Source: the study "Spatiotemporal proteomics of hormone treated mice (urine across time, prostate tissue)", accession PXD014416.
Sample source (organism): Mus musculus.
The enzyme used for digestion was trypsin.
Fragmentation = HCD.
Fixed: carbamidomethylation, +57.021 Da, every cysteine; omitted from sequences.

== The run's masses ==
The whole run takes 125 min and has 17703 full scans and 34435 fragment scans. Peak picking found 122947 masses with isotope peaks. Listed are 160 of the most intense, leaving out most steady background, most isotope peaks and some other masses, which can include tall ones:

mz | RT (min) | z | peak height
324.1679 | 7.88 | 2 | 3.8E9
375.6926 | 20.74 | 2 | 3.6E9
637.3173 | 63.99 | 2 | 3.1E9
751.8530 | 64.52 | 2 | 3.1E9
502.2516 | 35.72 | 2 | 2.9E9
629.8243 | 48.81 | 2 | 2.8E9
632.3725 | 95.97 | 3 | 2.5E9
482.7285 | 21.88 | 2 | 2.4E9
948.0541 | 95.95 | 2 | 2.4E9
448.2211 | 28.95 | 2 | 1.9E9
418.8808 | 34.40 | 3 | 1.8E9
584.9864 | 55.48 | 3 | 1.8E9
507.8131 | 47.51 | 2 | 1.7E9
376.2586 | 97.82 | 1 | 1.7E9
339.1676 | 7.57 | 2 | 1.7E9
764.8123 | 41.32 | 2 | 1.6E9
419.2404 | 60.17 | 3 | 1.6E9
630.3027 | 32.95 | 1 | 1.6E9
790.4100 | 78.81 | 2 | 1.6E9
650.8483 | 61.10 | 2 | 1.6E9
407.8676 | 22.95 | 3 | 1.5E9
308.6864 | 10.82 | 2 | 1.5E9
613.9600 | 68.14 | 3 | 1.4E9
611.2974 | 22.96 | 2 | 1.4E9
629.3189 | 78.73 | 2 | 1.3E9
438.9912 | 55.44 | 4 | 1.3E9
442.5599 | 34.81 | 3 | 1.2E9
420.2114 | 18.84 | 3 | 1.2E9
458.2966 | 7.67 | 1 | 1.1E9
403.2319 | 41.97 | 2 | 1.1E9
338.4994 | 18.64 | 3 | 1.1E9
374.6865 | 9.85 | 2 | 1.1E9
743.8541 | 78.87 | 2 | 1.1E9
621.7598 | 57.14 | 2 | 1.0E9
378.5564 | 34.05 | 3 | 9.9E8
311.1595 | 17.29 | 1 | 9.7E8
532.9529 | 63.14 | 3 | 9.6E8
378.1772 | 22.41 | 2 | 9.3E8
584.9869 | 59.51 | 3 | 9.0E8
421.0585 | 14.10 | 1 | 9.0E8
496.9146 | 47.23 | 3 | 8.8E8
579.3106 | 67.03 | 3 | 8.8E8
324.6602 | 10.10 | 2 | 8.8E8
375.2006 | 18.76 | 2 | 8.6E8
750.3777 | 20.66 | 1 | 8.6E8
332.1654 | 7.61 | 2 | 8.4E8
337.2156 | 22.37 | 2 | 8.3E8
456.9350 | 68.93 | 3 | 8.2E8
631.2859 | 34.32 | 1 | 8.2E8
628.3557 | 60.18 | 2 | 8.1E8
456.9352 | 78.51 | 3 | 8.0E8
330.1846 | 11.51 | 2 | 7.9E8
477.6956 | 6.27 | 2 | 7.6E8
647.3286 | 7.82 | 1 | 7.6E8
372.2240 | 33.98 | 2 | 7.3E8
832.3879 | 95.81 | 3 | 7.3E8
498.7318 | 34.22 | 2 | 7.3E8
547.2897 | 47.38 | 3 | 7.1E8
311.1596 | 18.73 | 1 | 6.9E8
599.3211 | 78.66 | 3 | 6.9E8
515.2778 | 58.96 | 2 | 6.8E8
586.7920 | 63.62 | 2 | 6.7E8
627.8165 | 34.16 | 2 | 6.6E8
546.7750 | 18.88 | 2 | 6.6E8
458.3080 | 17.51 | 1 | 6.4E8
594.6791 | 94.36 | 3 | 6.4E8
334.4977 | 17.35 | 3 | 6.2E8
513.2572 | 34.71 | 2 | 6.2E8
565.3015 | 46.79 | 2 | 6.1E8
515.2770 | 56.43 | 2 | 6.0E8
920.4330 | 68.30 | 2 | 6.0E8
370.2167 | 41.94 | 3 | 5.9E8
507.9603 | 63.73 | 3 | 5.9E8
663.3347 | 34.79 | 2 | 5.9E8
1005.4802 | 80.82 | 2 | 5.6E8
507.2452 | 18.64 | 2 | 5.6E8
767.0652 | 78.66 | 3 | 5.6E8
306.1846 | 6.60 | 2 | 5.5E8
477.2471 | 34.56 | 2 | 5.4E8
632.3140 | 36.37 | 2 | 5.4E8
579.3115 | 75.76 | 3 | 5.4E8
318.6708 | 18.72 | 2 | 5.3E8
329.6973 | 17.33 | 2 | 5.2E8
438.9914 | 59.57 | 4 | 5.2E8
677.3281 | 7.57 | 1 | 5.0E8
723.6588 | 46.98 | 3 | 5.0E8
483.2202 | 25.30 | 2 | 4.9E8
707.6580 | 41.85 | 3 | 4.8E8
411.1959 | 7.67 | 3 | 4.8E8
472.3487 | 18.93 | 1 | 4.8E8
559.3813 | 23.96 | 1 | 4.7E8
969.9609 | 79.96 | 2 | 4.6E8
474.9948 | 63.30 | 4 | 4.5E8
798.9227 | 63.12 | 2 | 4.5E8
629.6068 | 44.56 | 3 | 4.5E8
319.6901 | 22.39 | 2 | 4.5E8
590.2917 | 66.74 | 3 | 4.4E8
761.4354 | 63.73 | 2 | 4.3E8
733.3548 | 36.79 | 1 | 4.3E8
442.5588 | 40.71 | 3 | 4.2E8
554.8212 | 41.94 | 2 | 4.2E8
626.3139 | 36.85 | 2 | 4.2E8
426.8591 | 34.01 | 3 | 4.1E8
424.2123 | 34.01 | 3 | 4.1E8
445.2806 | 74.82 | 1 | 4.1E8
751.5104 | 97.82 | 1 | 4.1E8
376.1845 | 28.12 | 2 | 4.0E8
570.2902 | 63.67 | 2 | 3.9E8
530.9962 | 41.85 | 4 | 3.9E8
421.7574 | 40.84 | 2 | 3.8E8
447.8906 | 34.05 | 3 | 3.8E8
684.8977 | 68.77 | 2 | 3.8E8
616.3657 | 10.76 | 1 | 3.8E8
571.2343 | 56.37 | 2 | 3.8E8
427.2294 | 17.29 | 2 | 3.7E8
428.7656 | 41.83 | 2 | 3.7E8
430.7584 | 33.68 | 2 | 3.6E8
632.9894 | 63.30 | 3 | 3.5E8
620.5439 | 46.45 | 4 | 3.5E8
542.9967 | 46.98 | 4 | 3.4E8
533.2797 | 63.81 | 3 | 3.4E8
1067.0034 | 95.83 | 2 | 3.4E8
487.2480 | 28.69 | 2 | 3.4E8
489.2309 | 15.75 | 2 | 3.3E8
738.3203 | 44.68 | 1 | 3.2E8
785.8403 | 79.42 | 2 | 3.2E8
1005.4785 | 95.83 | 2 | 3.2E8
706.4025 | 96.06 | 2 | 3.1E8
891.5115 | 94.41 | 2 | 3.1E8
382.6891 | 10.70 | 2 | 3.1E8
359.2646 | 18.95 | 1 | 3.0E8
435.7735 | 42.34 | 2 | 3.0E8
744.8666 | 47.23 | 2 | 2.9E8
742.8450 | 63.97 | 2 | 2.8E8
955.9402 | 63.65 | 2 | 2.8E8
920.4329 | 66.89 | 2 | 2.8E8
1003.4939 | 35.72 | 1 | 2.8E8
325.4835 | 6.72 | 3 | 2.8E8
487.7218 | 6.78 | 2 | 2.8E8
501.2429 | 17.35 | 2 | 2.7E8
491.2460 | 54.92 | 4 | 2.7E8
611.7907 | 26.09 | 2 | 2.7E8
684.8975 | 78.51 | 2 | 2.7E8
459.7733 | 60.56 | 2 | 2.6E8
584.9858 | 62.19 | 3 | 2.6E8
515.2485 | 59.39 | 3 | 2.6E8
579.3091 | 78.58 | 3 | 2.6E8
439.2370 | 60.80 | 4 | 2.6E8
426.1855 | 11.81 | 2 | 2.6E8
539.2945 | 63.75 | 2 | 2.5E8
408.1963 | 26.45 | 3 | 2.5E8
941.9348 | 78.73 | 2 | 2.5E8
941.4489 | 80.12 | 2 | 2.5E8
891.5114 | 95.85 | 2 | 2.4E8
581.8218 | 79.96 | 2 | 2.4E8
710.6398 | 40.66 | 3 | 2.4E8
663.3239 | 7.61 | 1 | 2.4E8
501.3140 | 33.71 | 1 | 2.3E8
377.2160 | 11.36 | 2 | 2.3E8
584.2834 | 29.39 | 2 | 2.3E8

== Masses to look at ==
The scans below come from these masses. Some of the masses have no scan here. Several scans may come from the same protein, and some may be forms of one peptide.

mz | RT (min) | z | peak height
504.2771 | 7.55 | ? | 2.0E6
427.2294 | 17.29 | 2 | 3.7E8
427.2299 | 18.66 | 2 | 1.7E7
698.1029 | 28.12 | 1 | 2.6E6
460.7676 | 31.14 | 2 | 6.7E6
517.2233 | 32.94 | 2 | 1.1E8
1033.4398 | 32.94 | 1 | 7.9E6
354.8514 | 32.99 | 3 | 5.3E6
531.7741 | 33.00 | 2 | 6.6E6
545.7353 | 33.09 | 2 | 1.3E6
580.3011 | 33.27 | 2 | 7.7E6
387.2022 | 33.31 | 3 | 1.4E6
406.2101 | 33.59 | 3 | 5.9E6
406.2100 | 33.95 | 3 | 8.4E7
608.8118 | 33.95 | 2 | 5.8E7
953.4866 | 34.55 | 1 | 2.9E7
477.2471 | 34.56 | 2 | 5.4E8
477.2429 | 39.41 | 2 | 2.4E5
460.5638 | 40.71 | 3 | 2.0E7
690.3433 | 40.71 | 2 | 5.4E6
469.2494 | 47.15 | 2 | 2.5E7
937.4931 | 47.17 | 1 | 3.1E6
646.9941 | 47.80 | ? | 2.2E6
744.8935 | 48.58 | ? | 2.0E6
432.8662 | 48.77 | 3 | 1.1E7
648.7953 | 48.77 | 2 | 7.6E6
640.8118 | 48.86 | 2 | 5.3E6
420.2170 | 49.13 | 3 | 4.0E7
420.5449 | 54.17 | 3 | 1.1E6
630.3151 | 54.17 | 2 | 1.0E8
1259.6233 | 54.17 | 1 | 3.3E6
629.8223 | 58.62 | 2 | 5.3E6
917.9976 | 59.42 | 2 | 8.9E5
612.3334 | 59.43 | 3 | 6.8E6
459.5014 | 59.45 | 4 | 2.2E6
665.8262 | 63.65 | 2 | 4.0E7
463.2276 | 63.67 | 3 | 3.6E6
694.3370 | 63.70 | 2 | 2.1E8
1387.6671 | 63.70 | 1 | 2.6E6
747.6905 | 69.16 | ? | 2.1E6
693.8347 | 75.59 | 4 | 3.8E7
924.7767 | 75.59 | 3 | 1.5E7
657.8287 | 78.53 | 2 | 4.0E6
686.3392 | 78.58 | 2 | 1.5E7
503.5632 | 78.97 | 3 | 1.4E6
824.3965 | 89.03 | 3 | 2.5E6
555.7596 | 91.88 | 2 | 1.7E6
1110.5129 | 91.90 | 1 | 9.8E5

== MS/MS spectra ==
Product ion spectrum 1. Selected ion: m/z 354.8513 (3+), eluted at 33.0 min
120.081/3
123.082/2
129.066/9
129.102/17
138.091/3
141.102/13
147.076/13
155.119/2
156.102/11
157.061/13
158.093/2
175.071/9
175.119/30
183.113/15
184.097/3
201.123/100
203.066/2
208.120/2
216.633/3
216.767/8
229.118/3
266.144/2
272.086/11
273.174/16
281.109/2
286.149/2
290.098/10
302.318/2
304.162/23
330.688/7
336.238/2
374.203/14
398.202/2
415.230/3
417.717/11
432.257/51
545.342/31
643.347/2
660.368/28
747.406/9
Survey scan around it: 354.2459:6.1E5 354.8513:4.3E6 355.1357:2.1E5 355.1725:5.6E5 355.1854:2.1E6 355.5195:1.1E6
Sequences that fit:
1. DLSSDIKER	0.99
Labelled peaks: SS-CO internal 147.08; SS-H2O internal 157.06; y1-NH3 158.09; SS internal 175.07; y1 175.12; a2 201.12; SD internal 203.07; y3-NH3²⁺ 208.12; y3²⁺ 216.63; b2 229.12; SSD-H2O internal 272.09; y4²⁺ 273.17; y2-H2O 286.15; SSD internal 290.10; y2 304.16; y5²⁺ 330.69; y6²⁺ 374.20; y3-NH3 415.23; y7²⁺ 417.72; y3 432.26; y4 545.34; y5-NH3 643.35; y5 660.37; y6 747.41

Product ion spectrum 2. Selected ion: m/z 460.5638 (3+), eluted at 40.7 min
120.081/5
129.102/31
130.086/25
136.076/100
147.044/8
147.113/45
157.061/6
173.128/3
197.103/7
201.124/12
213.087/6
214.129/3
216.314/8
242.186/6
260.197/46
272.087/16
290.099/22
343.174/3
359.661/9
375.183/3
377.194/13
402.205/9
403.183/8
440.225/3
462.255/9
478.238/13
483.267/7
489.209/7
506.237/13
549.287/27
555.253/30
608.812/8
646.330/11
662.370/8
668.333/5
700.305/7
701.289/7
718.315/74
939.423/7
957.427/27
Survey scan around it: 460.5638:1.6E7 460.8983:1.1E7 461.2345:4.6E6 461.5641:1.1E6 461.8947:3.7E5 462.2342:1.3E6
Sequences that fit:
1. YGREPDLSSDIK	0.99
Labelled peaks: y1-H2O 129.10; y1-NH3 130.09; immonium Y 136.08; y1 147.11; LS-CO internal 173.13; LS internal 201.12; PD internal 213.09; GR internal 214.13; y2-H2O 242.19; y2 260.20; SSD-H2O internal 272.09; SSD internal 290.10; GRE internal 343.17; b6²⁺ 359.66; b3 377.19; DLSS internal 403.18; GREP internal 440.23; y4 462.26; a4 478.24; b4-NH3 489.21; b4 506.24; y5 549.29; y11²⁺ 608.81; y6 662.37; b6-H2O 700.31; b6-NH3 701.29; b6 718.32

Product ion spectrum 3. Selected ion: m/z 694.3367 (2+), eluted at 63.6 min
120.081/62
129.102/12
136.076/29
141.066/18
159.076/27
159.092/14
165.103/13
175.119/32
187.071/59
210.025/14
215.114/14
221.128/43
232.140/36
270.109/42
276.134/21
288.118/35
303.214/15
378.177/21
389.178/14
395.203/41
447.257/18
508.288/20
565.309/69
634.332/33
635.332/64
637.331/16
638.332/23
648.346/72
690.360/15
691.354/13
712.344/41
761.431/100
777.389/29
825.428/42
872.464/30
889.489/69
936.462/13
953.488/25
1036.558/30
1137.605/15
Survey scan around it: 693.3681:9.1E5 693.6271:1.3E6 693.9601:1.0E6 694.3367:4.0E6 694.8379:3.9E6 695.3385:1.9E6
Sequences that fit:
1. GETFQLM[+15.9949]GLYGR	0.99
Labelled peaks: immonium F 120.08; immonium Y 136.08; a2 159.08; y1 175.12; b2 187.07; y2-NH3 215.11; y2 232.14; b3-H2O 270.11; FQ internal 276.13; b3 288.12; y3-NH3 378.18; y3 395.20; y4 508.29; y5 565.31; y6-CH4SO 648.35; y6 712.34; y7-CH4SO 761.43; y7 825.43; y8-CH4SO 889.49; y8-NH3 936.46; y8 953.49; y9-CH4SO 1036.56; y10-CH4SO 1137.61

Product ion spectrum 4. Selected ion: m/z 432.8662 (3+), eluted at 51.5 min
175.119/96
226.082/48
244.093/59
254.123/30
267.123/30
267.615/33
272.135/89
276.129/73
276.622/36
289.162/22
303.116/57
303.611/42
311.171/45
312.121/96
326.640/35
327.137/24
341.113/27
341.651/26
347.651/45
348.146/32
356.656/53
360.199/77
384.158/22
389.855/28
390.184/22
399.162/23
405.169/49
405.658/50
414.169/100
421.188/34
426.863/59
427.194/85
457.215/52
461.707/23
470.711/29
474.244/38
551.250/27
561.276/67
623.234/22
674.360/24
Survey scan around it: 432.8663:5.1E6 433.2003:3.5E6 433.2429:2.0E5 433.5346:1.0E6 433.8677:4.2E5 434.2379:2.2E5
Sequences that fit:
1. ENIIDLSNANR and a calcium ion in place of two protons (+37.947 Da), position not fixed by the fragments	0.90
Labelled peaks: y1 175.12; b2-H2O 226.08; b2 244.09; y2-NH3 272.14; y2 289.16; y3 360.20; y10³⁺ 389.86; y7-H2O²⁺ 405.17; y7-NH3²⁺ 405.66; y7²⁺ 414.17; precursor-H2O³⁺ 426.86; precursor-NH3³⁺ 427.19; y4-NH3 457.22; y8-H2O²⁺ 461.71; y8²⁺ 470.71; y4 474.24; y5 561.28; b5 623.23; y6 674.36

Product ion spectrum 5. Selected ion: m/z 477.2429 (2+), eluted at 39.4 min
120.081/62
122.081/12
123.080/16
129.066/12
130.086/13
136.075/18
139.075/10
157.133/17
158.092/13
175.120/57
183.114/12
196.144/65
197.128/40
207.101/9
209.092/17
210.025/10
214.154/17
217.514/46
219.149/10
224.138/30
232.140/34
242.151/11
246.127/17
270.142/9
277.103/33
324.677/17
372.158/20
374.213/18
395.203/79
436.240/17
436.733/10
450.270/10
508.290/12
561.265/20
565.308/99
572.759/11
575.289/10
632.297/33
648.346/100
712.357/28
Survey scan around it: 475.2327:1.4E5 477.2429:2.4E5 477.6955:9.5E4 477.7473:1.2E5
Against scan 3, the neutral mass is about 434.19 Da lighter. Recurring here: that scan's y1, y2, y3, y4, y5 and y6.
Sequences that fit:
1. QLM[+15.9949]GLYGR	0.90
Labelled peaks: immonium Y 136.08; y1-NH3 158.09; y1 175.12; a2 214.15; b2-H2O 224.14; y2 232.14; b2 242.15; b3-NH3 372.16; y3 395.20; y4 508.29; y5 565.31; y6-CH4SO 648.35; y6 712.36

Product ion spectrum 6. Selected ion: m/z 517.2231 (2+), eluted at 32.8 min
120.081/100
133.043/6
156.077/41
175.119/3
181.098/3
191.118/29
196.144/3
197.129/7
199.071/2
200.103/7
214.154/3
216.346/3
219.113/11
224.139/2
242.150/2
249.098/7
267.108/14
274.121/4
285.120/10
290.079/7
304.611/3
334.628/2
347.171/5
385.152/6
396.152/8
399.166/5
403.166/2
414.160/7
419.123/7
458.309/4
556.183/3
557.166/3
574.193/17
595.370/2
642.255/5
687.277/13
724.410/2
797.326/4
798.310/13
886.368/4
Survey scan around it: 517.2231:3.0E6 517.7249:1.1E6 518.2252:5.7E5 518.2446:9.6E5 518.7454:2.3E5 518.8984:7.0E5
Sequences that fit:
1. FAQLCEEH	0.99
Labelled peaks: immonium F 120.08; immonium C(cam) 133.04; y1 156.08; a2 191.12; AQ internal 200.10; QL-CO internal 214.15; b2 219.11; QL internal 242.15; y2-H2O 267.11; LC internal 274.12; y2 285.12; CE internal 290.08; b3 347.17; LCE-H2O internal 385.15; y3-H2O 396.15; y6-H2O²⁺ 399.17; LCE internal 403.17; y3 414.16; CEE internal 419.12; y4-H2O 556.18; y4 574.19; y5 687.28; y6-H2O 797.33; y6-NH3 798.31; y7 886.37

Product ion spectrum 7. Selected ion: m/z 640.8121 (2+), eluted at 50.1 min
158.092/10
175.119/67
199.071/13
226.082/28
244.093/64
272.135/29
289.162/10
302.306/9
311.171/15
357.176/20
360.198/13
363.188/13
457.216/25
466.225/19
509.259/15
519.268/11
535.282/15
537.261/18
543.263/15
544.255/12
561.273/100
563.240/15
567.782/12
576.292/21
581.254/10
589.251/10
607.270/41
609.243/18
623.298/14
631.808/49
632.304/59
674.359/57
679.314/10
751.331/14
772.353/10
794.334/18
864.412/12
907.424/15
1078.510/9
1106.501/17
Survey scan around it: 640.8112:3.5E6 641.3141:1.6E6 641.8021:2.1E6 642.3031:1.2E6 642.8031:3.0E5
Relative to scan 4, this peptide measures about 15.97 Da lighter. Shared peaks include that scan's b2, y1, y2, y3, y5 and y6. Shifted by that mass: that scan's b5 to 607.27.
Sequences that fit:
1. ENIIDLSNANR + a sodium ion in place of a proton (+21.982 Da) (site open)	0.90
Labelled peaks: y1-NH3 158.09; y1 175.12; b2-H2O 226.08; b2 244.09; y2-NH3 272.14; y2 289.16; b3 357.18; y3 360.20; y4-NH3 457.22; y9²⁺ 519.27; y5-H2O 543.26; y5 561.27; y10-NH3²⁺ 567.78; y10²⁺ 576.29; b5 607.27; precursor-H2O²⁺ 631.81; precursor-NH3²⁺ 632.30; y6 674.36; y7-NH3 794.33; y8-NH3 907.42; a10 1078.51; b10 1106.50

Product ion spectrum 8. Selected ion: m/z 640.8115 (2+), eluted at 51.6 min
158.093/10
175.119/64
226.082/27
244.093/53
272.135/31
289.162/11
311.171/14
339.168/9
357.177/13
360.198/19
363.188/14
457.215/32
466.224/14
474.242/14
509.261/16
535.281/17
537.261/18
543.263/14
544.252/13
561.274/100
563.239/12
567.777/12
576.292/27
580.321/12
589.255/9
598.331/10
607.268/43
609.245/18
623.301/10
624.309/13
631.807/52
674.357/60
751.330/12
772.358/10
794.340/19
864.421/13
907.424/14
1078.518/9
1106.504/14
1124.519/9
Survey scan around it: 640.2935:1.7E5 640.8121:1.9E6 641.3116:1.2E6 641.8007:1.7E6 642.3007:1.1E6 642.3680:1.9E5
Same precursor as scan 7, but 2 min later. Shared peaks include scan 7's b5, b10, y1, y2, y3, y5, y6 and y10²⁺.
Sequences that fit:
1. ENIIDLSNANR plus a sodium ion in place of a proton (+21.982 Da), site not determined	0.90
Labelled peaks: y1-NH3 158.09; y1 175.12; b2-H2O 226.08; b2 244.09; y2-NH3 272.14; y2 289.16; b3-H2O 339.17; b3 357.18; y3 360.20; y4-NH3 457.22; y4 474.24; y5-H2O 543.26; y5-NH3 544.25; y5 561.27; y10-NH3²⁺ 567.78; y10²⁺ 576.29; b5-H2O 589.26; b5 607.27; precursor-H2O²⁺ 631.81; y6 674.36; y7-NH3 794.34; y8-NH3 907.42; a10 1078.52; b10 1106.50

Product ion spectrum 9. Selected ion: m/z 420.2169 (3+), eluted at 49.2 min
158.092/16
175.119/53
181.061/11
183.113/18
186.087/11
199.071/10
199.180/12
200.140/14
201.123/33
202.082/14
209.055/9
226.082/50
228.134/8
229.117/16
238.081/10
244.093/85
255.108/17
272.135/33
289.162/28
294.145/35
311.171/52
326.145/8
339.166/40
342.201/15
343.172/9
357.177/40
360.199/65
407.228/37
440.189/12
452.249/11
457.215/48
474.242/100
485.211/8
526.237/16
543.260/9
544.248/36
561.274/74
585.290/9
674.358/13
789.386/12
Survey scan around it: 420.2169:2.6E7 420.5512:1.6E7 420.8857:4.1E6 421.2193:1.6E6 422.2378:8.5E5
Compared with scan 8, this peptide measures about 21.98 Da lighter. Recurring here: that scan's b2, b3, y1, y2, y3, y4, y5 and y6. Shifted by that mass: scan 8's b5 to 585.29.
Sequences that fit:
1. ENIIDLSNANR	0.99
Labelled peaks: y1-NH3 158.09; y1 175.12; LS-H2O internal 183.11; NA internal 186.09; NI-CO internal 200.14; LS internal 201.12; SN internal 202.08; b2-H2O 226.08; NI internal 228.13; ID internal 229.12; b2 244.09; y2-NH3 272.14; y2 289.16; b3-H2O 339.17; IID internal 342.20; y3-NH3 343.17; b3 357.18; y3 360.20; b4-H2O 452.25; y4-NH3 457.22; y4 474.24; y5-H2O 543.26; y5-NH3 544.25; y5 561.27; b5 585.29; y6 674.36; y7 789.39

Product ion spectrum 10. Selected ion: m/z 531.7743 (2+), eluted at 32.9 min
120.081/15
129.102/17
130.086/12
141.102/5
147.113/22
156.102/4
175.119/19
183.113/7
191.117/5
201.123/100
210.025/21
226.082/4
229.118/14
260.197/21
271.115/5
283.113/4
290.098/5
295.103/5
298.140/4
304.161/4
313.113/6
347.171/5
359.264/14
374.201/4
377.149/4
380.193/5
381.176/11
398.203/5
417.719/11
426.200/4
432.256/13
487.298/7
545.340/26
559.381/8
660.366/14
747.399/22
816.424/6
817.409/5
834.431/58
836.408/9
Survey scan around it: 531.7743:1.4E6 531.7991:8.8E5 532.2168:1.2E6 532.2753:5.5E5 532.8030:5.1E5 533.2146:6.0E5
The same neutral mass as scan 1, in a different charge state and at about the same time. The peaks in common include scan 1's y1, y2, y3, y4, y5, y6, y6²⁺ and y7²⁺.
Sequences that fit:
1. DLSSDIKER	0.99
Labelled peaks: y1 175.12; a2 201.12; b2 229.12; SSD internal 290.10; b3-H2O 298.14; y2 304.16; y6²⁺ 374.20; y7²⁺ 417.72; y3 432.26; y4 545.34; y5 660.37; y6 747.40; y7-H2O 816.42; y7-NH3 817.41; y7 834.43

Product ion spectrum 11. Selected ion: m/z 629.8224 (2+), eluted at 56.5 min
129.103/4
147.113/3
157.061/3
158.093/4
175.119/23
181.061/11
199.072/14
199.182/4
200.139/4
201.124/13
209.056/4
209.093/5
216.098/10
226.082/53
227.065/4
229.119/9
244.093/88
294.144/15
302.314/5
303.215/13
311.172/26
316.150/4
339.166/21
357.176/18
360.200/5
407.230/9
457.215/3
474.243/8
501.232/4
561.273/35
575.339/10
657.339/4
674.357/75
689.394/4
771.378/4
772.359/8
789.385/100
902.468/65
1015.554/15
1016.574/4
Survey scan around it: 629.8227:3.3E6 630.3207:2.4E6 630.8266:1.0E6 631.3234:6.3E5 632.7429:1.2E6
Same neutral mass as scan 9, in a different charge state, but 7 min later. Recurring here: scan 9's b2, b3, y1, y3, y4, y5, y6 and y7.
Sequences that fit:
1. ENIIDLSNANR	0.99
Labelled peaks: y1-NH3 158.09; y1 175.12; LS internal 201.12; a2 216.10; b2-H2O 226.08; b2-NH3 227.07; ID internal 229.12; b2 244.09; DLS internal 316.15; b3-H2O 339.17; b3 357.18; y3 360.20; y4-NH3 457.22; y4 474.24; y5 561.27; y6 674.36; y7-H2O 771.38; y7-NH3 772.36; y7 789.39; y8 902.47; y9 1015.55

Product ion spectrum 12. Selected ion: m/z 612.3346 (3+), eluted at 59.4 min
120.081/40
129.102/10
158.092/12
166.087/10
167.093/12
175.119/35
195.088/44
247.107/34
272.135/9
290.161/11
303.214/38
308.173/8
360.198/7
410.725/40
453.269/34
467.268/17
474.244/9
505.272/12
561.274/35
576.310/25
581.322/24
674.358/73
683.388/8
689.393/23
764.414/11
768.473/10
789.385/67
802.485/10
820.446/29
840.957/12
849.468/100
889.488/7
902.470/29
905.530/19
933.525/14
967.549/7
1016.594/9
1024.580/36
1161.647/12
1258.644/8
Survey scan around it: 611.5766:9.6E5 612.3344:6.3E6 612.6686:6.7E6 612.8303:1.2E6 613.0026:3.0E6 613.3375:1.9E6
Compared with scan 11, this peptide measures about 576.35 Da heavier. Recurring here: scan 11's y1, y3, y4, y5, y6, y7 and y8. Moved by the same mass: that scan's b2 to 820.45 (b7 here), b3 to 933.53 (b8 here).
Sequences that fit:
1. HGILRENIIDLSNANR	0.99
Labelled peaks: y1-NH3 158.09; a2 167.09; y1 175.12; b2 195.09; y2-NH3 272.14; b3-H2O 290.16; b3 308.17; y3 360.20; b7²⁺ 410.73; b8²⁺ 467.27; y4 474.24; y5 561.27; b10²⁺ 581.32; y6 674.36; y13²⁺ 764.41; y7 789.39; b7 820.45; y15-NH3²⁺ 840.96; y15²⁺ 849.47; y8 902.47; a8 905.53; b8 933.53; b10 1161.65; y11 1258.64

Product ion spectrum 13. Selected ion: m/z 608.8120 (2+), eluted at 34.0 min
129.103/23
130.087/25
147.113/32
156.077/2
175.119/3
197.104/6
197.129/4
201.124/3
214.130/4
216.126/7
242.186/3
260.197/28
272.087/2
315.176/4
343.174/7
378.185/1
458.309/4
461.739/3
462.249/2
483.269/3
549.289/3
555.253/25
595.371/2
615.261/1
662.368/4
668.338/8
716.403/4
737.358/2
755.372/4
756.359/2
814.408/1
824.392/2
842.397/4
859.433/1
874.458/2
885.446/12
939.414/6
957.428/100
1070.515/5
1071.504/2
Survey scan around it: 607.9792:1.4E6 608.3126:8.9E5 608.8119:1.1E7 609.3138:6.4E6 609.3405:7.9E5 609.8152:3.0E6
Against scan 2, this peptide measures about 163.06 Da lighter. Shared peaks include scan 2's y1, y2, y5 and y6. Moved by the same mass: that scan's b3 to 214.13 (b2 here), b4 to 343.17 (b3 here), b6 to 555.25 (b5 here).
Sequences that fit:
1. GREPDLSSDIK	0.99
Labelled peaks: y1-H2O 129.10; y1-NH3 130.09; y1 147.11; b2-NH3 197.10; LS internal 201.12; b2 214.13; y2-H2O 242.19; y2 260.20; a3 315.18; b3 343.17; b7²⁺ 378.19; y5 549.29; b5 555.25; PDLSSD internal 615.26; y6 662.37; b6 668.34; b7-H2O 737.36; b7 755.37; a8 814.41; b8-H2O 824.39; b8 842.40; y8 874.46; b9-H2O 939.41; b9 957.43; b10 1070.52

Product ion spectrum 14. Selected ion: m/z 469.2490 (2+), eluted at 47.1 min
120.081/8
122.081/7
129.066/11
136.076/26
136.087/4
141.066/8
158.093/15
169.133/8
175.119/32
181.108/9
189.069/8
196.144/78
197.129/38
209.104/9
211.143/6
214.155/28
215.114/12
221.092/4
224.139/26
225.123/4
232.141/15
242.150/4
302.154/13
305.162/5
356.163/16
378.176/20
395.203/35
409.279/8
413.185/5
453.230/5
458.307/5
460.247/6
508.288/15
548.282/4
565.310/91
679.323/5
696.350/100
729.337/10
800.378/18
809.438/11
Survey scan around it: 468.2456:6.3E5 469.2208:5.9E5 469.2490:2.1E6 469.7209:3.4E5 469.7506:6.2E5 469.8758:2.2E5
Relative to scan 5, this peptide measures about 15.99 Da lighter. The peaks in common include scan 5's b2, y1, y2, y3, y4 and y5.
Sequences that fit:
1. QLMGLYGR	0.99
Labelled peaks: immonium Y 136.08; y1-NH3 158.09; y1 175.12; MG internal 189.07; a2 214.16; y2-NH3 215.11; YG internal 221.09; b2-H2O 224.14; b2-NH3 225.12; y2 232.14; b2 242.15; LMG internal 302.15; b3-NH3 356.16; y3-NH3 378.18; y3 395.20; b4-NH3 413.19; precursor-H2O²⁺ 460.25; y4 508.29; y5-NH3 548.28; y5 565.31; y6-NH3 679.32; y6 696.35; y7 809.44

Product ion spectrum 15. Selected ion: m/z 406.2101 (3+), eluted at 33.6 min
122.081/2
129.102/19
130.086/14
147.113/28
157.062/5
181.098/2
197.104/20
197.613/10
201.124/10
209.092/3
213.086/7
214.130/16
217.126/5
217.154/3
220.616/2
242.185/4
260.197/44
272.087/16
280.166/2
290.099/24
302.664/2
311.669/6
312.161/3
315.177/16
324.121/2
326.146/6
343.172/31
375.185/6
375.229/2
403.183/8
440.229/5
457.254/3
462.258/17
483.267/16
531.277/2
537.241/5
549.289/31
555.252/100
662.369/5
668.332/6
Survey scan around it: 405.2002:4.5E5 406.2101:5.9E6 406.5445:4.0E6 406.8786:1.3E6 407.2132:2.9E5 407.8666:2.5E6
The same neutral mass as scan 13, in a different charge state and at about the same time. Recurring here: scan 13's b2, b3, b5, b6, y1, y2, y5 and y6.
Sequences that fit:
1. GREPDLSSDIK	0.99
Labelled peaks: y1-H2O 129.10; y1-NH3 130.09; y1 147.11; b2-NH3 197.10; LS internal 201.12; PD internal 213.09; b2 214.13; b4²⁺ 220.62; y2-H2O 242.19; y2 260.20; SSD-H2O internal 272.09; SSD internal 290.10; a3 315.18; b3-NH3 326.15; b3 343.17; y3 375.23; DLSS internal 403.18; b4 440.23; y4 462.26; y5-H2O 531.28; b5-H2O 537.24; y5 549.29; b5 555.25; y6 662.37; b6 668.33

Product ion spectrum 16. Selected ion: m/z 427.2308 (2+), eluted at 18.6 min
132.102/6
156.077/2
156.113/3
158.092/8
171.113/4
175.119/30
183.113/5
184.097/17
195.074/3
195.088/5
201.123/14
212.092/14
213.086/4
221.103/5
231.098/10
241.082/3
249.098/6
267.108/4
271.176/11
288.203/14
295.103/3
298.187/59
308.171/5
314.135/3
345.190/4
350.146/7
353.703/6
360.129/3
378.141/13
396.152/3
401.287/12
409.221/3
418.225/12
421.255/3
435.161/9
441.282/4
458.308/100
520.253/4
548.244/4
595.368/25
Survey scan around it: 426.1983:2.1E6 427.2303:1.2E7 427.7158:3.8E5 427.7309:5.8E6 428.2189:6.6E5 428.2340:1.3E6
Sequences that fit:
1. EEHGILR	0.50
2. EEHGIIR	0.50
The I/L forms fit the peaks equally well.
Labelled peaks for the first candidate: y1-NH3 158.09; GI internal 171.11; y1 175.12; HG internal 195.09; a2 231.10; b2-H2O 241.08; EH-H2O internal 249.10; EH internal 267.11; y2-NH3 271.18; y2 288.20; y5²⁺ 298.19; HGI internal 308.17; y6-H2O²⁺ 353.70; b3-H2O 378.14; b3 396.15; y3 401.29; precursor-H2O²⁺ 418.23; HGIL internal 421.26; b4-H2O 435.16; y4-NH3 441.28; y4 458.31; b5-H2O 548.24; y5 595.37

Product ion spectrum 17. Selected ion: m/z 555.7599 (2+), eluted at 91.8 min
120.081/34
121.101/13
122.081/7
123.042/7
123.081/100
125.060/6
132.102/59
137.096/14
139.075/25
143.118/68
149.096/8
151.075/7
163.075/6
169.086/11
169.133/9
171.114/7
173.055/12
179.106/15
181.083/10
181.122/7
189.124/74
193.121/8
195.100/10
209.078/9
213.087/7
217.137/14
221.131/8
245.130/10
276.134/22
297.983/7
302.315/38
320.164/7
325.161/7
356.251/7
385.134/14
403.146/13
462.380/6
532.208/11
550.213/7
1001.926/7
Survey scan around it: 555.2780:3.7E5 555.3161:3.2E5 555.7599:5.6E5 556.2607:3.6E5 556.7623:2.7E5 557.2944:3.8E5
Sequences that fit:
1. DGETFQLMGL	0.99
Labelled peaks: immonium F 120.08; y1 132.10; y2-H2O 171.11; b2 173.06; y2 189.12; y3 320.16; b4-H2O 385.13; b4 403.15; b5-H2O 532.21; b5 550.21

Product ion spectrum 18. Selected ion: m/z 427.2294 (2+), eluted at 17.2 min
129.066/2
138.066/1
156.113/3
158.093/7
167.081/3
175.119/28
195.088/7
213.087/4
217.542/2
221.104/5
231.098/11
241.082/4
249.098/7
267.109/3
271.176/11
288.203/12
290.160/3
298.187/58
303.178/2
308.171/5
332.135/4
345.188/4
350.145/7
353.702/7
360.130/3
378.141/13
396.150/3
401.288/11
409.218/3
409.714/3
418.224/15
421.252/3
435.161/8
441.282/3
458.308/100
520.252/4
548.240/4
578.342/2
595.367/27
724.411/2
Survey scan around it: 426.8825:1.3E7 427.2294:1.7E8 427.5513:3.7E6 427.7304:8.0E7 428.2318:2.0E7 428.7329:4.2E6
Sequences that fit:
1. EEHGILR	0.50
2. EEHGIIR	0.50
The I/L forms fit the peaks equally well.
Labelled peaks for the first candidate: y1-NH3 158.09; y1 175.12; HG internal 195.09; a2 231.10; b2-H2O 241.08; EH-H2O internal 249.10; EH internal 267.11; y2-NH3 271.18; y2 288.20; y5²⁺ 298.19; HGI internal 308.17; y6-H2O²⁺ 353.70; b3-H2O 378.14; b3 396.15; y3 401.29; precursor-H2O²⁺ 418.22; HGIL internal 421.25; b4-H2O 435.16; y4-NH3 441.28; y4 458.31; b5-H2O 548.24; y5-NH3 578.34; y5 595.37; y6 724.41

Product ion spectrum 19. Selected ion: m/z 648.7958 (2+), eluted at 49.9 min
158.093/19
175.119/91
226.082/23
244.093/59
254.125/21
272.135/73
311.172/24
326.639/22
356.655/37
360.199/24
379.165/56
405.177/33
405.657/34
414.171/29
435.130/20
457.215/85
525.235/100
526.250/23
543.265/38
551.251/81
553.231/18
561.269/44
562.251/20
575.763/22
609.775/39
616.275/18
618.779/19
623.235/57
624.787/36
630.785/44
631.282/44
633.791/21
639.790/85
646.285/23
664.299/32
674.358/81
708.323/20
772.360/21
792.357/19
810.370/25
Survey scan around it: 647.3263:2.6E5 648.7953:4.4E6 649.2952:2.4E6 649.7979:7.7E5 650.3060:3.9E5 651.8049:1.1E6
The same neutral mass as scan 4, in a different charge state, but 2 min earlier. The peaks in common include scan 4's b2, b5, y1, y3, y5, y6 and y7²⁺.
Sequences that fit:
1. ENIIDLSNANR with a calcium ion in place of two protons (+37.947 Da) (unlocalised)	0.90
Labelled peaks: y1-NH3 158.09; y1 175.12; b2-H2O 226.08; b2 244.09; y2-NH3 272.14; y3 360.20; y7-NH3²⁺ 405.66; y7²⁺ 414.17; y4-NH3 457.22; y5-H2O 543.27; y5 561.27; y10-NH3²⁺ 575.76; b5 623.24; precursor-H2O²⁺ 639.79; y6 674.36

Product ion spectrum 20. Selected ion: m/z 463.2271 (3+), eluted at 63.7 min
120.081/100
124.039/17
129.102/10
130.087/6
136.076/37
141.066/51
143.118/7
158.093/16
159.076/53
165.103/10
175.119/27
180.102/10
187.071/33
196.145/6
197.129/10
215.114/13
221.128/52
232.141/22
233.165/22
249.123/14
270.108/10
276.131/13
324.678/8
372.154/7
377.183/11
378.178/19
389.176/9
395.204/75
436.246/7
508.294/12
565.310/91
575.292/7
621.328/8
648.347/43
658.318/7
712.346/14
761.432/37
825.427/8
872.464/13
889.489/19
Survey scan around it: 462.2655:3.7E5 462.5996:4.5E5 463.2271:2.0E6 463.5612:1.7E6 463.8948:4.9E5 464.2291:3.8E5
The same neutral mass as scan 3, in a different charge state and at about the same time. Recurring here: scan 3's b2, y1, y2, y3, y5, y6 and y7.
Sequences that fit:
1. GETFQLM[+15.9949]GLYGR	0.99
Labelled peaks: immonium F 120.08; immonium Y 136.08; y1-NH3 158.09; a2 159.08; y1 175.12; b2 187.07; y2-NH3 215.11; TF-CO internal 221.13; y2 232.14; TF internal 249.12; b3-H2O 270.11; TFQ internal 377.18; y3-NH3 378.18; y3 395.20; y5 565.31; y6-CH4SO 648.35; b6-H2O 658.32; y6 712.35; y7-CH4SO 761.43; y7 825.43; y8-CH4SO 889.49

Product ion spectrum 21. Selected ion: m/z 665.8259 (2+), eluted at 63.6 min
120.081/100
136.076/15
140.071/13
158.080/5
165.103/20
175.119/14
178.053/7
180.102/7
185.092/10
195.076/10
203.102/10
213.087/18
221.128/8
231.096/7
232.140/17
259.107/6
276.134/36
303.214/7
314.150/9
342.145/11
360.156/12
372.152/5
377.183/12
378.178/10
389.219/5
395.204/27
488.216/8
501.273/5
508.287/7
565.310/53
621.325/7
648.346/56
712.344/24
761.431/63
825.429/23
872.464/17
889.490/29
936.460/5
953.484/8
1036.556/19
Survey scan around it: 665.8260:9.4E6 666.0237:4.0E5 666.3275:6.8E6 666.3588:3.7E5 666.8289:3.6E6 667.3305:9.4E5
Relative to scan 3, this peptide measures about 57.02 Da lighter. Recurring here: that scan's y1, y2, y3, y4, y5, y6, y7 and y8. Moved by the same mass: that scan's b3 to 231.10 (b2 here).
Sequences that fit:
1. ETFQLM[+15.9949]GLYGR	0.99
Labelled peaks: immonium F 120.08; immonium Y 136.08; y1 175.12; a2 203.10; b2-H2O 213.09; b2 231.10; y2 232.14; FQ internal 276.13; b3-H2O 360.16; TFQ internal 377.18; y3-NH3 378.18; FQL internal 389.22; y3 395.20; b4-H2O 488.22; y4 508.29; y5 565.31; y6-CH4SO 648.35; y6 712.34; y7-CH4SO 761.43; y7 825.43; y8-CH4SO 889.49; y8 953.48; y9-CH4SO 1036.56

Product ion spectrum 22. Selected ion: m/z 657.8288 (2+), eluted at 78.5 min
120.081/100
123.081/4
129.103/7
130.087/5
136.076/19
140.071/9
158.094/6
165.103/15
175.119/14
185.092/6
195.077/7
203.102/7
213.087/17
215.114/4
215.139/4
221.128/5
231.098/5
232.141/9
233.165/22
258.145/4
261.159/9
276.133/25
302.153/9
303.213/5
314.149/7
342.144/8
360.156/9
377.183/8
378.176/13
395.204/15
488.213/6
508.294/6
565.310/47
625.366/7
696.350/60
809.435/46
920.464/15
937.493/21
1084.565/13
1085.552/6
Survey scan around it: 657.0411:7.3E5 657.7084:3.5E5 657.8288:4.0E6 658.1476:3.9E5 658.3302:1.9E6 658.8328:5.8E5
Relative to scan 21, the neutral mass is about 15.99 Da lighter. Recurring here: that scan's b2, y1, y2, y3 and y5. Moved by the same mass: scan 21's y6 to 696.35, y7 to 809.44, y8 to 937.49.
Sequences that fit:
1. ETFQLMGLYGR	0.99
Labelled peaks: immonium F 120.08; immonium Y 136.08; y1-NH3 158.09; y1 175.12; a2 203.10; b2-H2O 213.09; y2-NH3 215.11; b2 231.10; y2 232.14; FQ internal 276.13; LMG internal 302.15; b3-H2O 360.16; TFQ internal 377.18; y3-NH3 378.18; y3 395.20; b4-H2O 488.21; y5 565.31; y6 696.35; y7 809.44; b8 920.46; y8 937.49; y9 1084.57

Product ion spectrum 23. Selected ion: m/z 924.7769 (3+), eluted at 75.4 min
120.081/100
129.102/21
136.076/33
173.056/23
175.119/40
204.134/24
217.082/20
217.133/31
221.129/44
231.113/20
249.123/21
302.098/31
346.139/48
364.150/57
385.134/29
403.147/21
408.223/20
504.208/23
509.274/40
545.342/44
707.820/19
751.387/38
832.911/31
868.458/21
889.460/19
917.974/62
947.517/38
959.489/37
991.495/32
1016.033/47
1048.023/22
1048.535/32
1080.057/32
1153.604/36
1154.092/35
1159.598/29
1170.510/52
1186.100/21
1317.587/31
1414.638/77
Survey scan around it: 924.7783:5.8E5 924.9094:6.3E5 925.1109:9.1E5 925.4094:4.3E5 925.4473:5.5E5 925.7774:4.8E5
Sequences that fit:
1. DGETFQLM[+15.9949]GLYGREPDLSSDIKER	0.99
Labelled peaks: immonium F 120.08; immonium Y 136.08; b2 173.06; y1 175.12; b3 302.10; b4-H2O 385.13; b4 403.15; y4 545.34; y13²⁺ 751.39; y14²⁺ 832.91; y15²⁺ 889.46; y16²⁺ 917.97; y8 947.52; y17-CH4SO²⁺ 959.49; y17²⁺ 991.50; y18-CH4SO²⁺ 1016.03; y18²⁺ 1048.02; y10 1159.60
Likely co-fragmented peptide: FTDAPFGSDCEITGFGK/2 at m/z 924.91, with y2 204.13; b2 249.12; b3 364.15; y4 408.22; y5 509.27; y11 1170.51; y12 1317.59; y13 1414.64

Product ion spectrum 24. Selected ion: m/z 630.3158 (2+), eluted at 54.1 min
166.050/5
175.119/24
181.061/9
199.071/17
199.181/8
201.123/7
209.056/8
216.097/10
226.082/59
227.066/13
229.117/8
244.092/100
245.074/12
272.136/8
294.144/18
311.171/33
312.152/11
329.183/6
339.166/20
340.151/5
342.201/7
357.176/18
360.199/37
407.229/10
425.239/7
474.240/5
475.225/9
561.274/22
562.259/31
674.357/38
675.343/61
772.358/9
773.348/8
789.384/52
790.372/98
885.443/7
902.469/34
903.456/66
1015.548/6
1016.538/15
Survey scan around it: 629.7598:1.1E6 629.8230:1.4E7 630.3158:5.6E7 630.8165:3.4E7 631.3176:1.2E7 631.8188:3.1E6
Relative to scan 11, this peptide measures about 0.99 Da heavier. Shared peaks include that scan's b2, b3, y1 and y3. Shifted by that mass: scan 11's y4 to 475.23, y5 to 562.26, y6 to 675.34, y7 to 790.37, y8 to 903.46.
Sequences that fit:
1. ENIIDLSN[+0.9840]ANR	0.95
Labelled peaks: y1 175.12; LS internal 201.12; a2 216.10; b2-H2O 226.08; b2-NH3 227.07; ID internal 229.12; b2 244.09; y2-NH3 272.14; a3 329.18; b3-H2O 339.17; b3-NH3 340.15; IID internal 342.20; b3 357.18; y3 360.20; y4 475.23; y5 562.26; y6 675.34; y7-H2O 772.36; y7-NH3 773.35; y7 790.37; y8-H2O 885.44; y8 903.46; y9 1016.54

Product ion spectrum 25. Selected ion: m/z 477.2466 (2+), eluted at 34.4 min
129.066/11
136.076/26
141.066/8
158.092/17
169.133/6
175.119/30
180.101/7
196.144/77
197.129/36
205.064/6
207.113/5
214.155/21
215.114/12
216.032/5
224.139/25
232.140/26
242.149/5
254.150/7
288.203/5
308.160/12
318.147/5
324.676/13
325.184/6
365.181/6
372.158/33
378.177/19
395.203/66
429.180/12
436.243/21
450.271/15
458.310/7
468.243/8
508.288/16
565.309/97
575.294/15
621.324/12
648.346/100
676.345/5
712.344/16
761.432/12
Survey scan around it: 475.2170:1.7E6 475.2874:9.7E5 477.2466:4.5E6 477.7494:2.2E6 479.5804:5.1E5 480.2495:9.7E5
The same precursor as scan 5, but 5 min earlier. The peaks in common include scan 5's b2, y1, y2, y3, y4, y5 and y6.
Sequences that fit:
1. QLM[+15.9949]GLYGR	0.99
Labelled peaks: immonium Y 136.08; y1-NH3 158.09; y1 175.12; M[+15.9949]G internal 205.06; a2 214.16; y2-NH3 215.11; b2-H2O 224.14; y2 232.14; b2 242.15; LM[+15.9949]G internal 318.15; b3-CH4SO 325.18; b3-NH3 372.16; y3-NH3 378.18; y3 395.20; b4-NH3 429.18; precursor-H2O²⁺ 468.24; y4 508.29; y5 565.31; y6-CH4SO 648.35; y6 712.34; y7-CH4SO 761.43

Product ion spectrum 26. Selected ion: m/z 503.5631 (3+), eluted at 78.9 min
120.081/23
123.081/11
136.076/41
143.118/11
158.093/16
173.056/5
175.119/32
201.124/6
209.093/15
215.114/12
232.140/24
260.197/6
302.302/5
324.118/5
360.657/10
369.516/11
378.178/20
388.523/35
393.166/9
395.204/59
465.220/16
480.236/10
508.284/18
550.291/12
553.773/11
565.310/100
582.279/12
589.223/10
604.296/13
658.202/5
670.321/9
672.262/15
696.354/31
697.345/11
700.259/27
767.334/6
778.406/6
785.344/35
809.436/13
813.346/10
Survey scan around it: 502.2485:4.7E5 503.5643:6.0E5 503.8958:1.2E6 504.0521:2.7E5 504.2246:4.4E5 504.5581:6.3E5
Sequences that fit: unknown

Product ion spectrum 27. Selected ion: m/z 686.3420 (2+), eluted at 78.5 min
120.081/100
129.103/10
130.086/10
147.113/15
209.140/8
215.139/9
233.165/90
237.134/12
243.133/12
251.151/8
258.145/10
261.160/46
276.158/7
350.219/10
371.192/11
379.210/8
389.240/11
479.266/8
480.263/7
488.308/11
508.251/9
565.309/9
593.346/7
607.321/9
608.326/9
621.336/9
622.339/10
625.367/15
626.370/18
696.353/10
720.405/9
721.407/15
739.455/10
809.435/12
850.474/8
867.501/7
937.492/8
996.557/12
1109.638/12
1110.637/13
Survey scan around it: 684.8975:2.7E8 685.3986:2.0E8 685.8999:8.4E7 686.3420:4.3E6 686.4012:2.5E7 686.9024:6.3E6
Compared with scan 3, this peptide measures about 15.99 Da lighter. Shared peaks include that scan's y5. Moved by the same mass: that scan's y6 to 696.35, y7 to 809.44, y8 to 937.49.
Sequences that fit:
1. GETFQLMGLYGR	0.75
2. ELAGHSRLCSGGK	0.10
Different peptides fit this precursor.
Labelled peaks for the first candidate: immonium F 120.08; y5 565.31; y6 696.35; y7 809.44; y8 937.49

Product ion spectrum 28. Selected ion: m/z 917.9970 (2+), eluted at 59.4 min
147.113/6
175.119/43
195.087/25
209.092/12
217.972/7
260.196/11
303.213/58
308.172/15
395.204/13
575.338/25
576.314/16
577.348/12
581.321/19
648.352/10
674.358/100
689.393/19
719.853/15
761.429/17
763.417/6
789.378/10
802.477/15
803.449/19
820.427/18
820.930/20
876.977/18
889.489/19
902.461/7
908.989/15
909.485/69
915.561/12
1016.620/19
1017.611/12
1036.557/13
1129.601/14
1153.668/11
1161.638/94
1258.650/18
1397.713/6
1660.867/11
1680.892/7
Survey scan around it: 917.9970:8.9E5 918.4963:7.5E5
The same neutral mass as scan 12, at another charge and at about the same time. The peaks in common include that scan's b7, b10, b10²⁺, y1, y6, y7, y8 and y11.
Sequences that fit:
1. HGILRENIIDLSNANR	0.99
Labelled peaks: y1 175.12; b2 195.09; b3 308.17; b5 577.35; b10²⁺ 581.32; y6 674.36; y7 789.38; b7 820.43; y8 902.46; precursor-H2O²⁺ 908.99; precursor-NH3²⁺ 909.49; y10 1129.60; b10 1161.64; y11 1258.65; y12-NH3 1397.71; b15 1660.87; y15-NH3 1680.89

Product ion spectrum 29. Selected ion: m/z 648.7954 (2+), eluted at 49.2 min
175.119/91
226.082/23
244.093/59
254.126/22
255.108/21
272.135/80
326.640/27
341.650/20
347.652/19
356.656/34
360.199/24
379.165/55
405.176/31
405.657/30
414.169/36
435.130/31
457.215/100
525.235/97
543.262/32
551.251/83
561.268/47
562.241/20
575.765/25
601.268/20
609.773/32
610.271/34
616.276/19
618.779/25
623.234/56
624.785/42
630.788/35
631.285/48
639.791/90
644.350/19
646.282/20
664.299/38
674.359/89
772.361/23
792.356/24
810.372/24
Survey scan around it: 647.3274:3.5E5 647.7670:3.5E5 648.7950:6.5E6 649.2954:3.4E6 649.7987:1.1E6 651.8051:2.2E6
Same neutral mass as scan 4, in a different charge state, but 2 min earlier. The peaks in common include that scan's b2, b5, y1, y3, y5, y6 and y7²⁺.
Sequences that fit:
1. ENIIDLSNANR + a calcium ion in place of two protons (+37.947 Da) (site open)	0.90
Labelled peaks: y1 175.12; b2-H2O 226.08; b2 244.09; y2-NH3 272.14; y3 360.20; y7-NH3²⁺ 405.66; y7²⁺ 414.17; y4-NH3 457.22; y5-H2O 543.26; y5 561.27; y10-NH3²⁺ 575.77; b5 623.23; precursor-H2O²⁺ 639.79; y6 674.36

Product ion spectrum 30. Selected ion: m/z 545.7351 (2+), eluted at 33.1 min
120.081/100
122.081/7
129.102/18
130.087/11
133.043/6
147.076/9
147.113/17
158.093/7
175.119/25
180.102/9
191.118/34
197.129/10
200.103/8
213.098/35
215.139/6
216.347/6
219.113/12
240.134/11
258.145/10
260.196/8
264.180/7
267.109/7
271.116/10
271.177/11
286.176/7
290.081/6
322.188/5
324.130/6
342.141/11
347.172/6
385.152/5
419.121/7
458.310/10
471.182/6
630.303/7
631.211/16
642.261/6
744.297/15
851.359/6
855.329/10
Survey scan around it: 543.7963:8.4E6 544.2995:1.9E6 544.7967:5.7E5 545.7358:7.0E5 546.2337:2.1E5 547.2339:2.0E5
Against scan 6, this peptide measures about 57.02 Da heavier. The peaks in common include scan 6's b2 and b3. Shifted by that mass: scan 6's y1 to 213.10 (y2 here), y2 to 342.14 (y3 here), y3 to 471.18 (y4 here), y4 to 631.21 (y5 here), y5 to 744.30 (y6 here).
Sequences that fit:
1. FAQLCEEHG	0.99
Labelled peaks: immonium F 120.08; immonium C(cam) 133.04; a2 191.12; AQ internal 200.10; y2 213.10; b2 219.11; EH internal 267.11; CE internal 290.08; y3-H2O 324.13; y3 342.14; b3 347.17; CEE internal 419.12; y4 471.18; y5 631.21; y6 744.30; y7-NH3 855.33

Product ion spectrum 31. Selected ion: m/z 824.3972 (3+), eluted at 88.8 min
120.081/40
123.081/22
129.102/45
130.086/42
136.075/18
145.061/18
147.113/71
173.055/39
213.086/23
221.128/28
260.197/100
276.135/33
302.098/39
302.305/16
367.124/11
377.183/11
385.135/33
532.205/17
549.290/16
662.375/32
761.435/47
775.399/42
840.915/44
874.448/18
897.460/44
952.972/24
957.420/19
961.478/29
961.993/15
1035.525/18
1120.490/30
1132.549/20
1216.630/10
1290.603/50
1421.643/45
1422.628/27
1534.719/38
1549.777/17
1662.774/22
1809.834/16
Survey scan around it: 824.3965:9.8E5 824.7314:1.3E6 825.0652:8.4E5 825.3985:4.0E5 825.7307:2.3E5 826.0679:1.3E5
Compared with scan 2, this peptide measures about 1091.50 Da heavier. The peaks in common include that scan's y1, y2, y5 and y6. Shifted by that mass: that scan's b6 to 1809.83 (b16 here).
Sequences that fit:
1. DGETFQLMGLYGREPDLSSDIK	0.99
Labelled peaks: immonium F 120.08; y1-H2O 129.10; y1-NH3 130.09; immonium Y 136.08; a2 145.06; y1 147.11; b2 173.06; PD internal 213.09; y2 260.20; FQ internal 276.14; b3 302.10; TFQ internal 377.18; b4-H2O 385.14; b5-H2O 532.21; y5 549.29; y6 662.38; y14²⁺ 775.40; y15²⁺ 840.92; y8 874.45; y16²⁺ 897.46; y17-NH3²⁺ 952.97; y17²⁺ 961.48; y11 1216.63; y14 1549.78; b16 1809.83

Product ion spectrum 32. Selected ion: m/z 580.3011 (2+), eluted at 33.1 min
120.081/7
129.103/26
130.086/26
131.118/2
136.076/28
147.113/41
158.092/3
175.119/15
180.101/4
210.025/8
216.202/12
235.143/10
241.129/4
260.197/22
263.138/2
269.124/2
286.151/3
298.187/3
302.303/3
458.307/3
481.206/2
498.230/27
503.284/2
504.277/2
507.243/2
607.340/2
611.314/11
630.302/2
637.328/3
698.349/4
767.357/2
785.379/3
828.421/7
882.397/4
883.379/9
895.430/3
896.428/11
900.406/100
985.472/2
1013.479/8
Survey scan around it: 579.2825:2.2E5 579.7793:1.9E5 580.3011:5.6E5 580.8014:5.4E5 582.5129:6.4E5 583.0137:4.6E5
Against scan 15, the neutral mass is about 57.02 Da lighter. Shared peaks include that scan's y1 and y2. Moved by the same mass: scan 15's b3 to 286.15 (b2 here), b5 to 498.23 (b4 here), b6 to 611.31 (b5 here).
Sequences that fit:
1. REPDLSSDIK	0.99
Labelled peaks: y1-H2O 129.10; y1-NH3 130.09; y1 147.11; y2 260.20; b2-NH3 269.12; b2 286.15; b4-NH3 481.21; b4 498.23; b9²⁺ 507.24; b5 611.31; b6 698.35; b7 785.38; b8-H2O 882.40; b8-NH3 883.38; b8 900.41

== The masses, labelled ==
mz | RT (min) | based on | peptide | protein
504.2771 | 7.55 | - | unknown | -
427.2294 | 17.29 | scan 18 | EEHGILR (I or L uncertain) | Mup11 (or a close relative)
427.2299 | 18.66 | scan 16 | EEHGILR (I or L uncertain) | Mup11 (or a close relative)
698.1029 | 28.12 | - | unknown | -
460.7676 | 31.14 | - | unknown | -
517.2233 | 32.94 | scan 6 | FAQLCEEH | Mup11 (or a close relative)
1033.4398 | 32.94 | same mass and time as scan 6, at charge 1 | FAQLCEEH | Mup11 (or a close relative)
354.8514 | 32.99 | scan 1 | DLSSDIKER | Mup11 (or a close relative)
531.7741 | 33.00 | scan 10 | DLSSDIKER | Mup11 (or a close relative)
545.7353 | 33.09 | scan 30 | FAQLCEEHG | Mup11 (or a close relative)
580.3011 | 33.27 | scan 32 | REPDLSSDIK | Mup11 (or a close relative)
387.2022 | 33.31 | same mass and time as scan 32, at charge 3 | REPDLSSDIK | Mup11 (or a close relative)
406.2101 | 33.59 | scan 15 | GREPDLSSDIK | Mup11 (or a close relative)
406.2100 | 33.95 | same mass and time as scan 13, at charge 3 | GREPDLSSDIK | Mup11 (or a close relative)
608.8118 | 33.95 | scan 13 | GREPDLSSDIK | Mup11 (or a close relative)
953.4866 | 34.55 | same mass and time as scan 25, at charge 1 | QLM[+15.9949]GLYGR | Mup11 (or a close relative)
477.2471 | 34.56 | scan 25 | QLM[+15.9949]GLYGR | Mup11 (or a close relative)
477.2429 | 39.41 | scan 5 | QLM[+15.9949]GLYGR | Mup11 (or a close relative)
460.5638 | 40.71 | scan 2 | YGREPDLSSDIK | Mup11 (or a close relative)
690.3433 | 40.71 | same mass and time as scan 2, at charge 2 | YGREPDLSSDIK | Mup11 (or a close relative)
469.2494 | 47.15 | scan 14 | QLMGLYGR | Mup11 (or a close relative)
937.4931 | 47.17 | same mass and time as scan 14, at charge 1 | QLMGLYGR | Mup11 (or a close relative)
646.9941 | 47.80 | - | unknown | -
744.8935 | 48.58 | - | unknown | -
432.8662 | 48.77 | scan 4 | ENIIDLSNANR with a calcium ion in place of two protons (+37.947 Da); the site is not settled | Mup11 (or a close relative)
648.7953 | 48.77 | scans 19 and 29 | ENIIDLSNANR with a calcium ion in place of two protons (+37.947 Da) (unlocalised) | Mup11 (or a close relative)
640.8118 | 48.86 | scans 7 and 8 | ENIIDLSNANR and a sodium ion in place of a proton (+21.982 Da), position not fixed by the fragments | Mup11 (or a close relative)
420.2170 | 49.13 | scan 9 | ENIIDLSNANR | Mup11 (or a close relative)
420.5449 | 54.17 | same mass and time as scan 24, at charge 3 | ENIIDLSN[+0.9840]ANR | Mup11 (or a close relative)
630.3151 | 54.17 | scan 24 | ENIIDLSN[+0.9840]ANR | Mup11 (or a close relative)
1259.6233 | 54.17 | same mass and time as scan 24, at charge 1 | ENIIDLSN[+0.9840]ANR | Mup11 (or a close relative)
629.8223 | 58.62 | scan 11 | ENIIDLSNANR | Mup11 (or a close relative)
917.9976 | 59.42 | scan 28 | HGILRENIIDLSNANR | Mup11 (or a close relative)
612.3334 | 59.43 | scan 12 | HGILRENIIDLSNANR | Mup11 (or a close relative)
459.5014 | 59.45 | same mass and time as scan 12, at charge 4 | HGILRENIIDLSNANR | Mup11 (or a close relative)
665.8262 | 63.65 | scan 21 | ETFQLM[+15.9949]GLYGR | Mup11 (or a close relative)
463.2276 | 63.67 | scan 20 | GETFQLM[+15.9949]GLYGR | Mup11 (or a close relative)
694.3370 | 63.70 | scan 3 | GETFQLM[+15.9949]GLYGR | Mup11 (or a close relative)
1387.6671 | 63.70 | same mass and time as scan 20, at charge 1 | GETFQLM[+15.9949]GLYGR | Mup11 (or a close relative)
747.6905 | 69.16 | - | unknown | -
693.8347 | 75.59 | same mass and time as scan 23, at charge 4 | DGETFQLM[+15.9949]GLYGREPDLSSDIKER | Mup11 (or a close relative)
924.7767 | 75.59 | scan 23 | DGETFQLM[+15.9949]GLYGREPDLSSDIKER | Mup11 (or a close relative)
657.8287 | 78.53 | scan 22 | ETFQLMGLYGR | Mup11 (or a close relative)
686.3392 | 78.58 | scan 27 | GETFQLMGLYGR (uncertain) | Mup11 (or a close relative), if the peptide is right
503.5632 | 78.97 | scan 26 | unknown | -
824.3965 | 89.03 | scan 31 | DGETFQLMGLYGREPDLSSDIK | Mup11 (or a close relative)
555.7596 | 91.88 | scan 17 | DGETFQLMGL | Mup11 (or a close relative)
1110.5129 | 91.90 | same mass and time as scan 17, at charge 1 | DGETFQLMGL | Mup11 (or a close relative)

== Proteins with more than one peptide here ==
- Scans 1, 2, 3, 4, 5, 6, 7, 8, 9, 10, 11, 12, 13, 14, 15, 16, 17, 18, 19, 20, 21, 22, 23, 24, 25, 28, 29, 30, 31 and 32: 15 peptides of Major urinary protein 11 (Mup11, P04938). These scans cover residues 129-175 of its 181 residues. Each could also come from a close relative. Scan 27 may belong here too.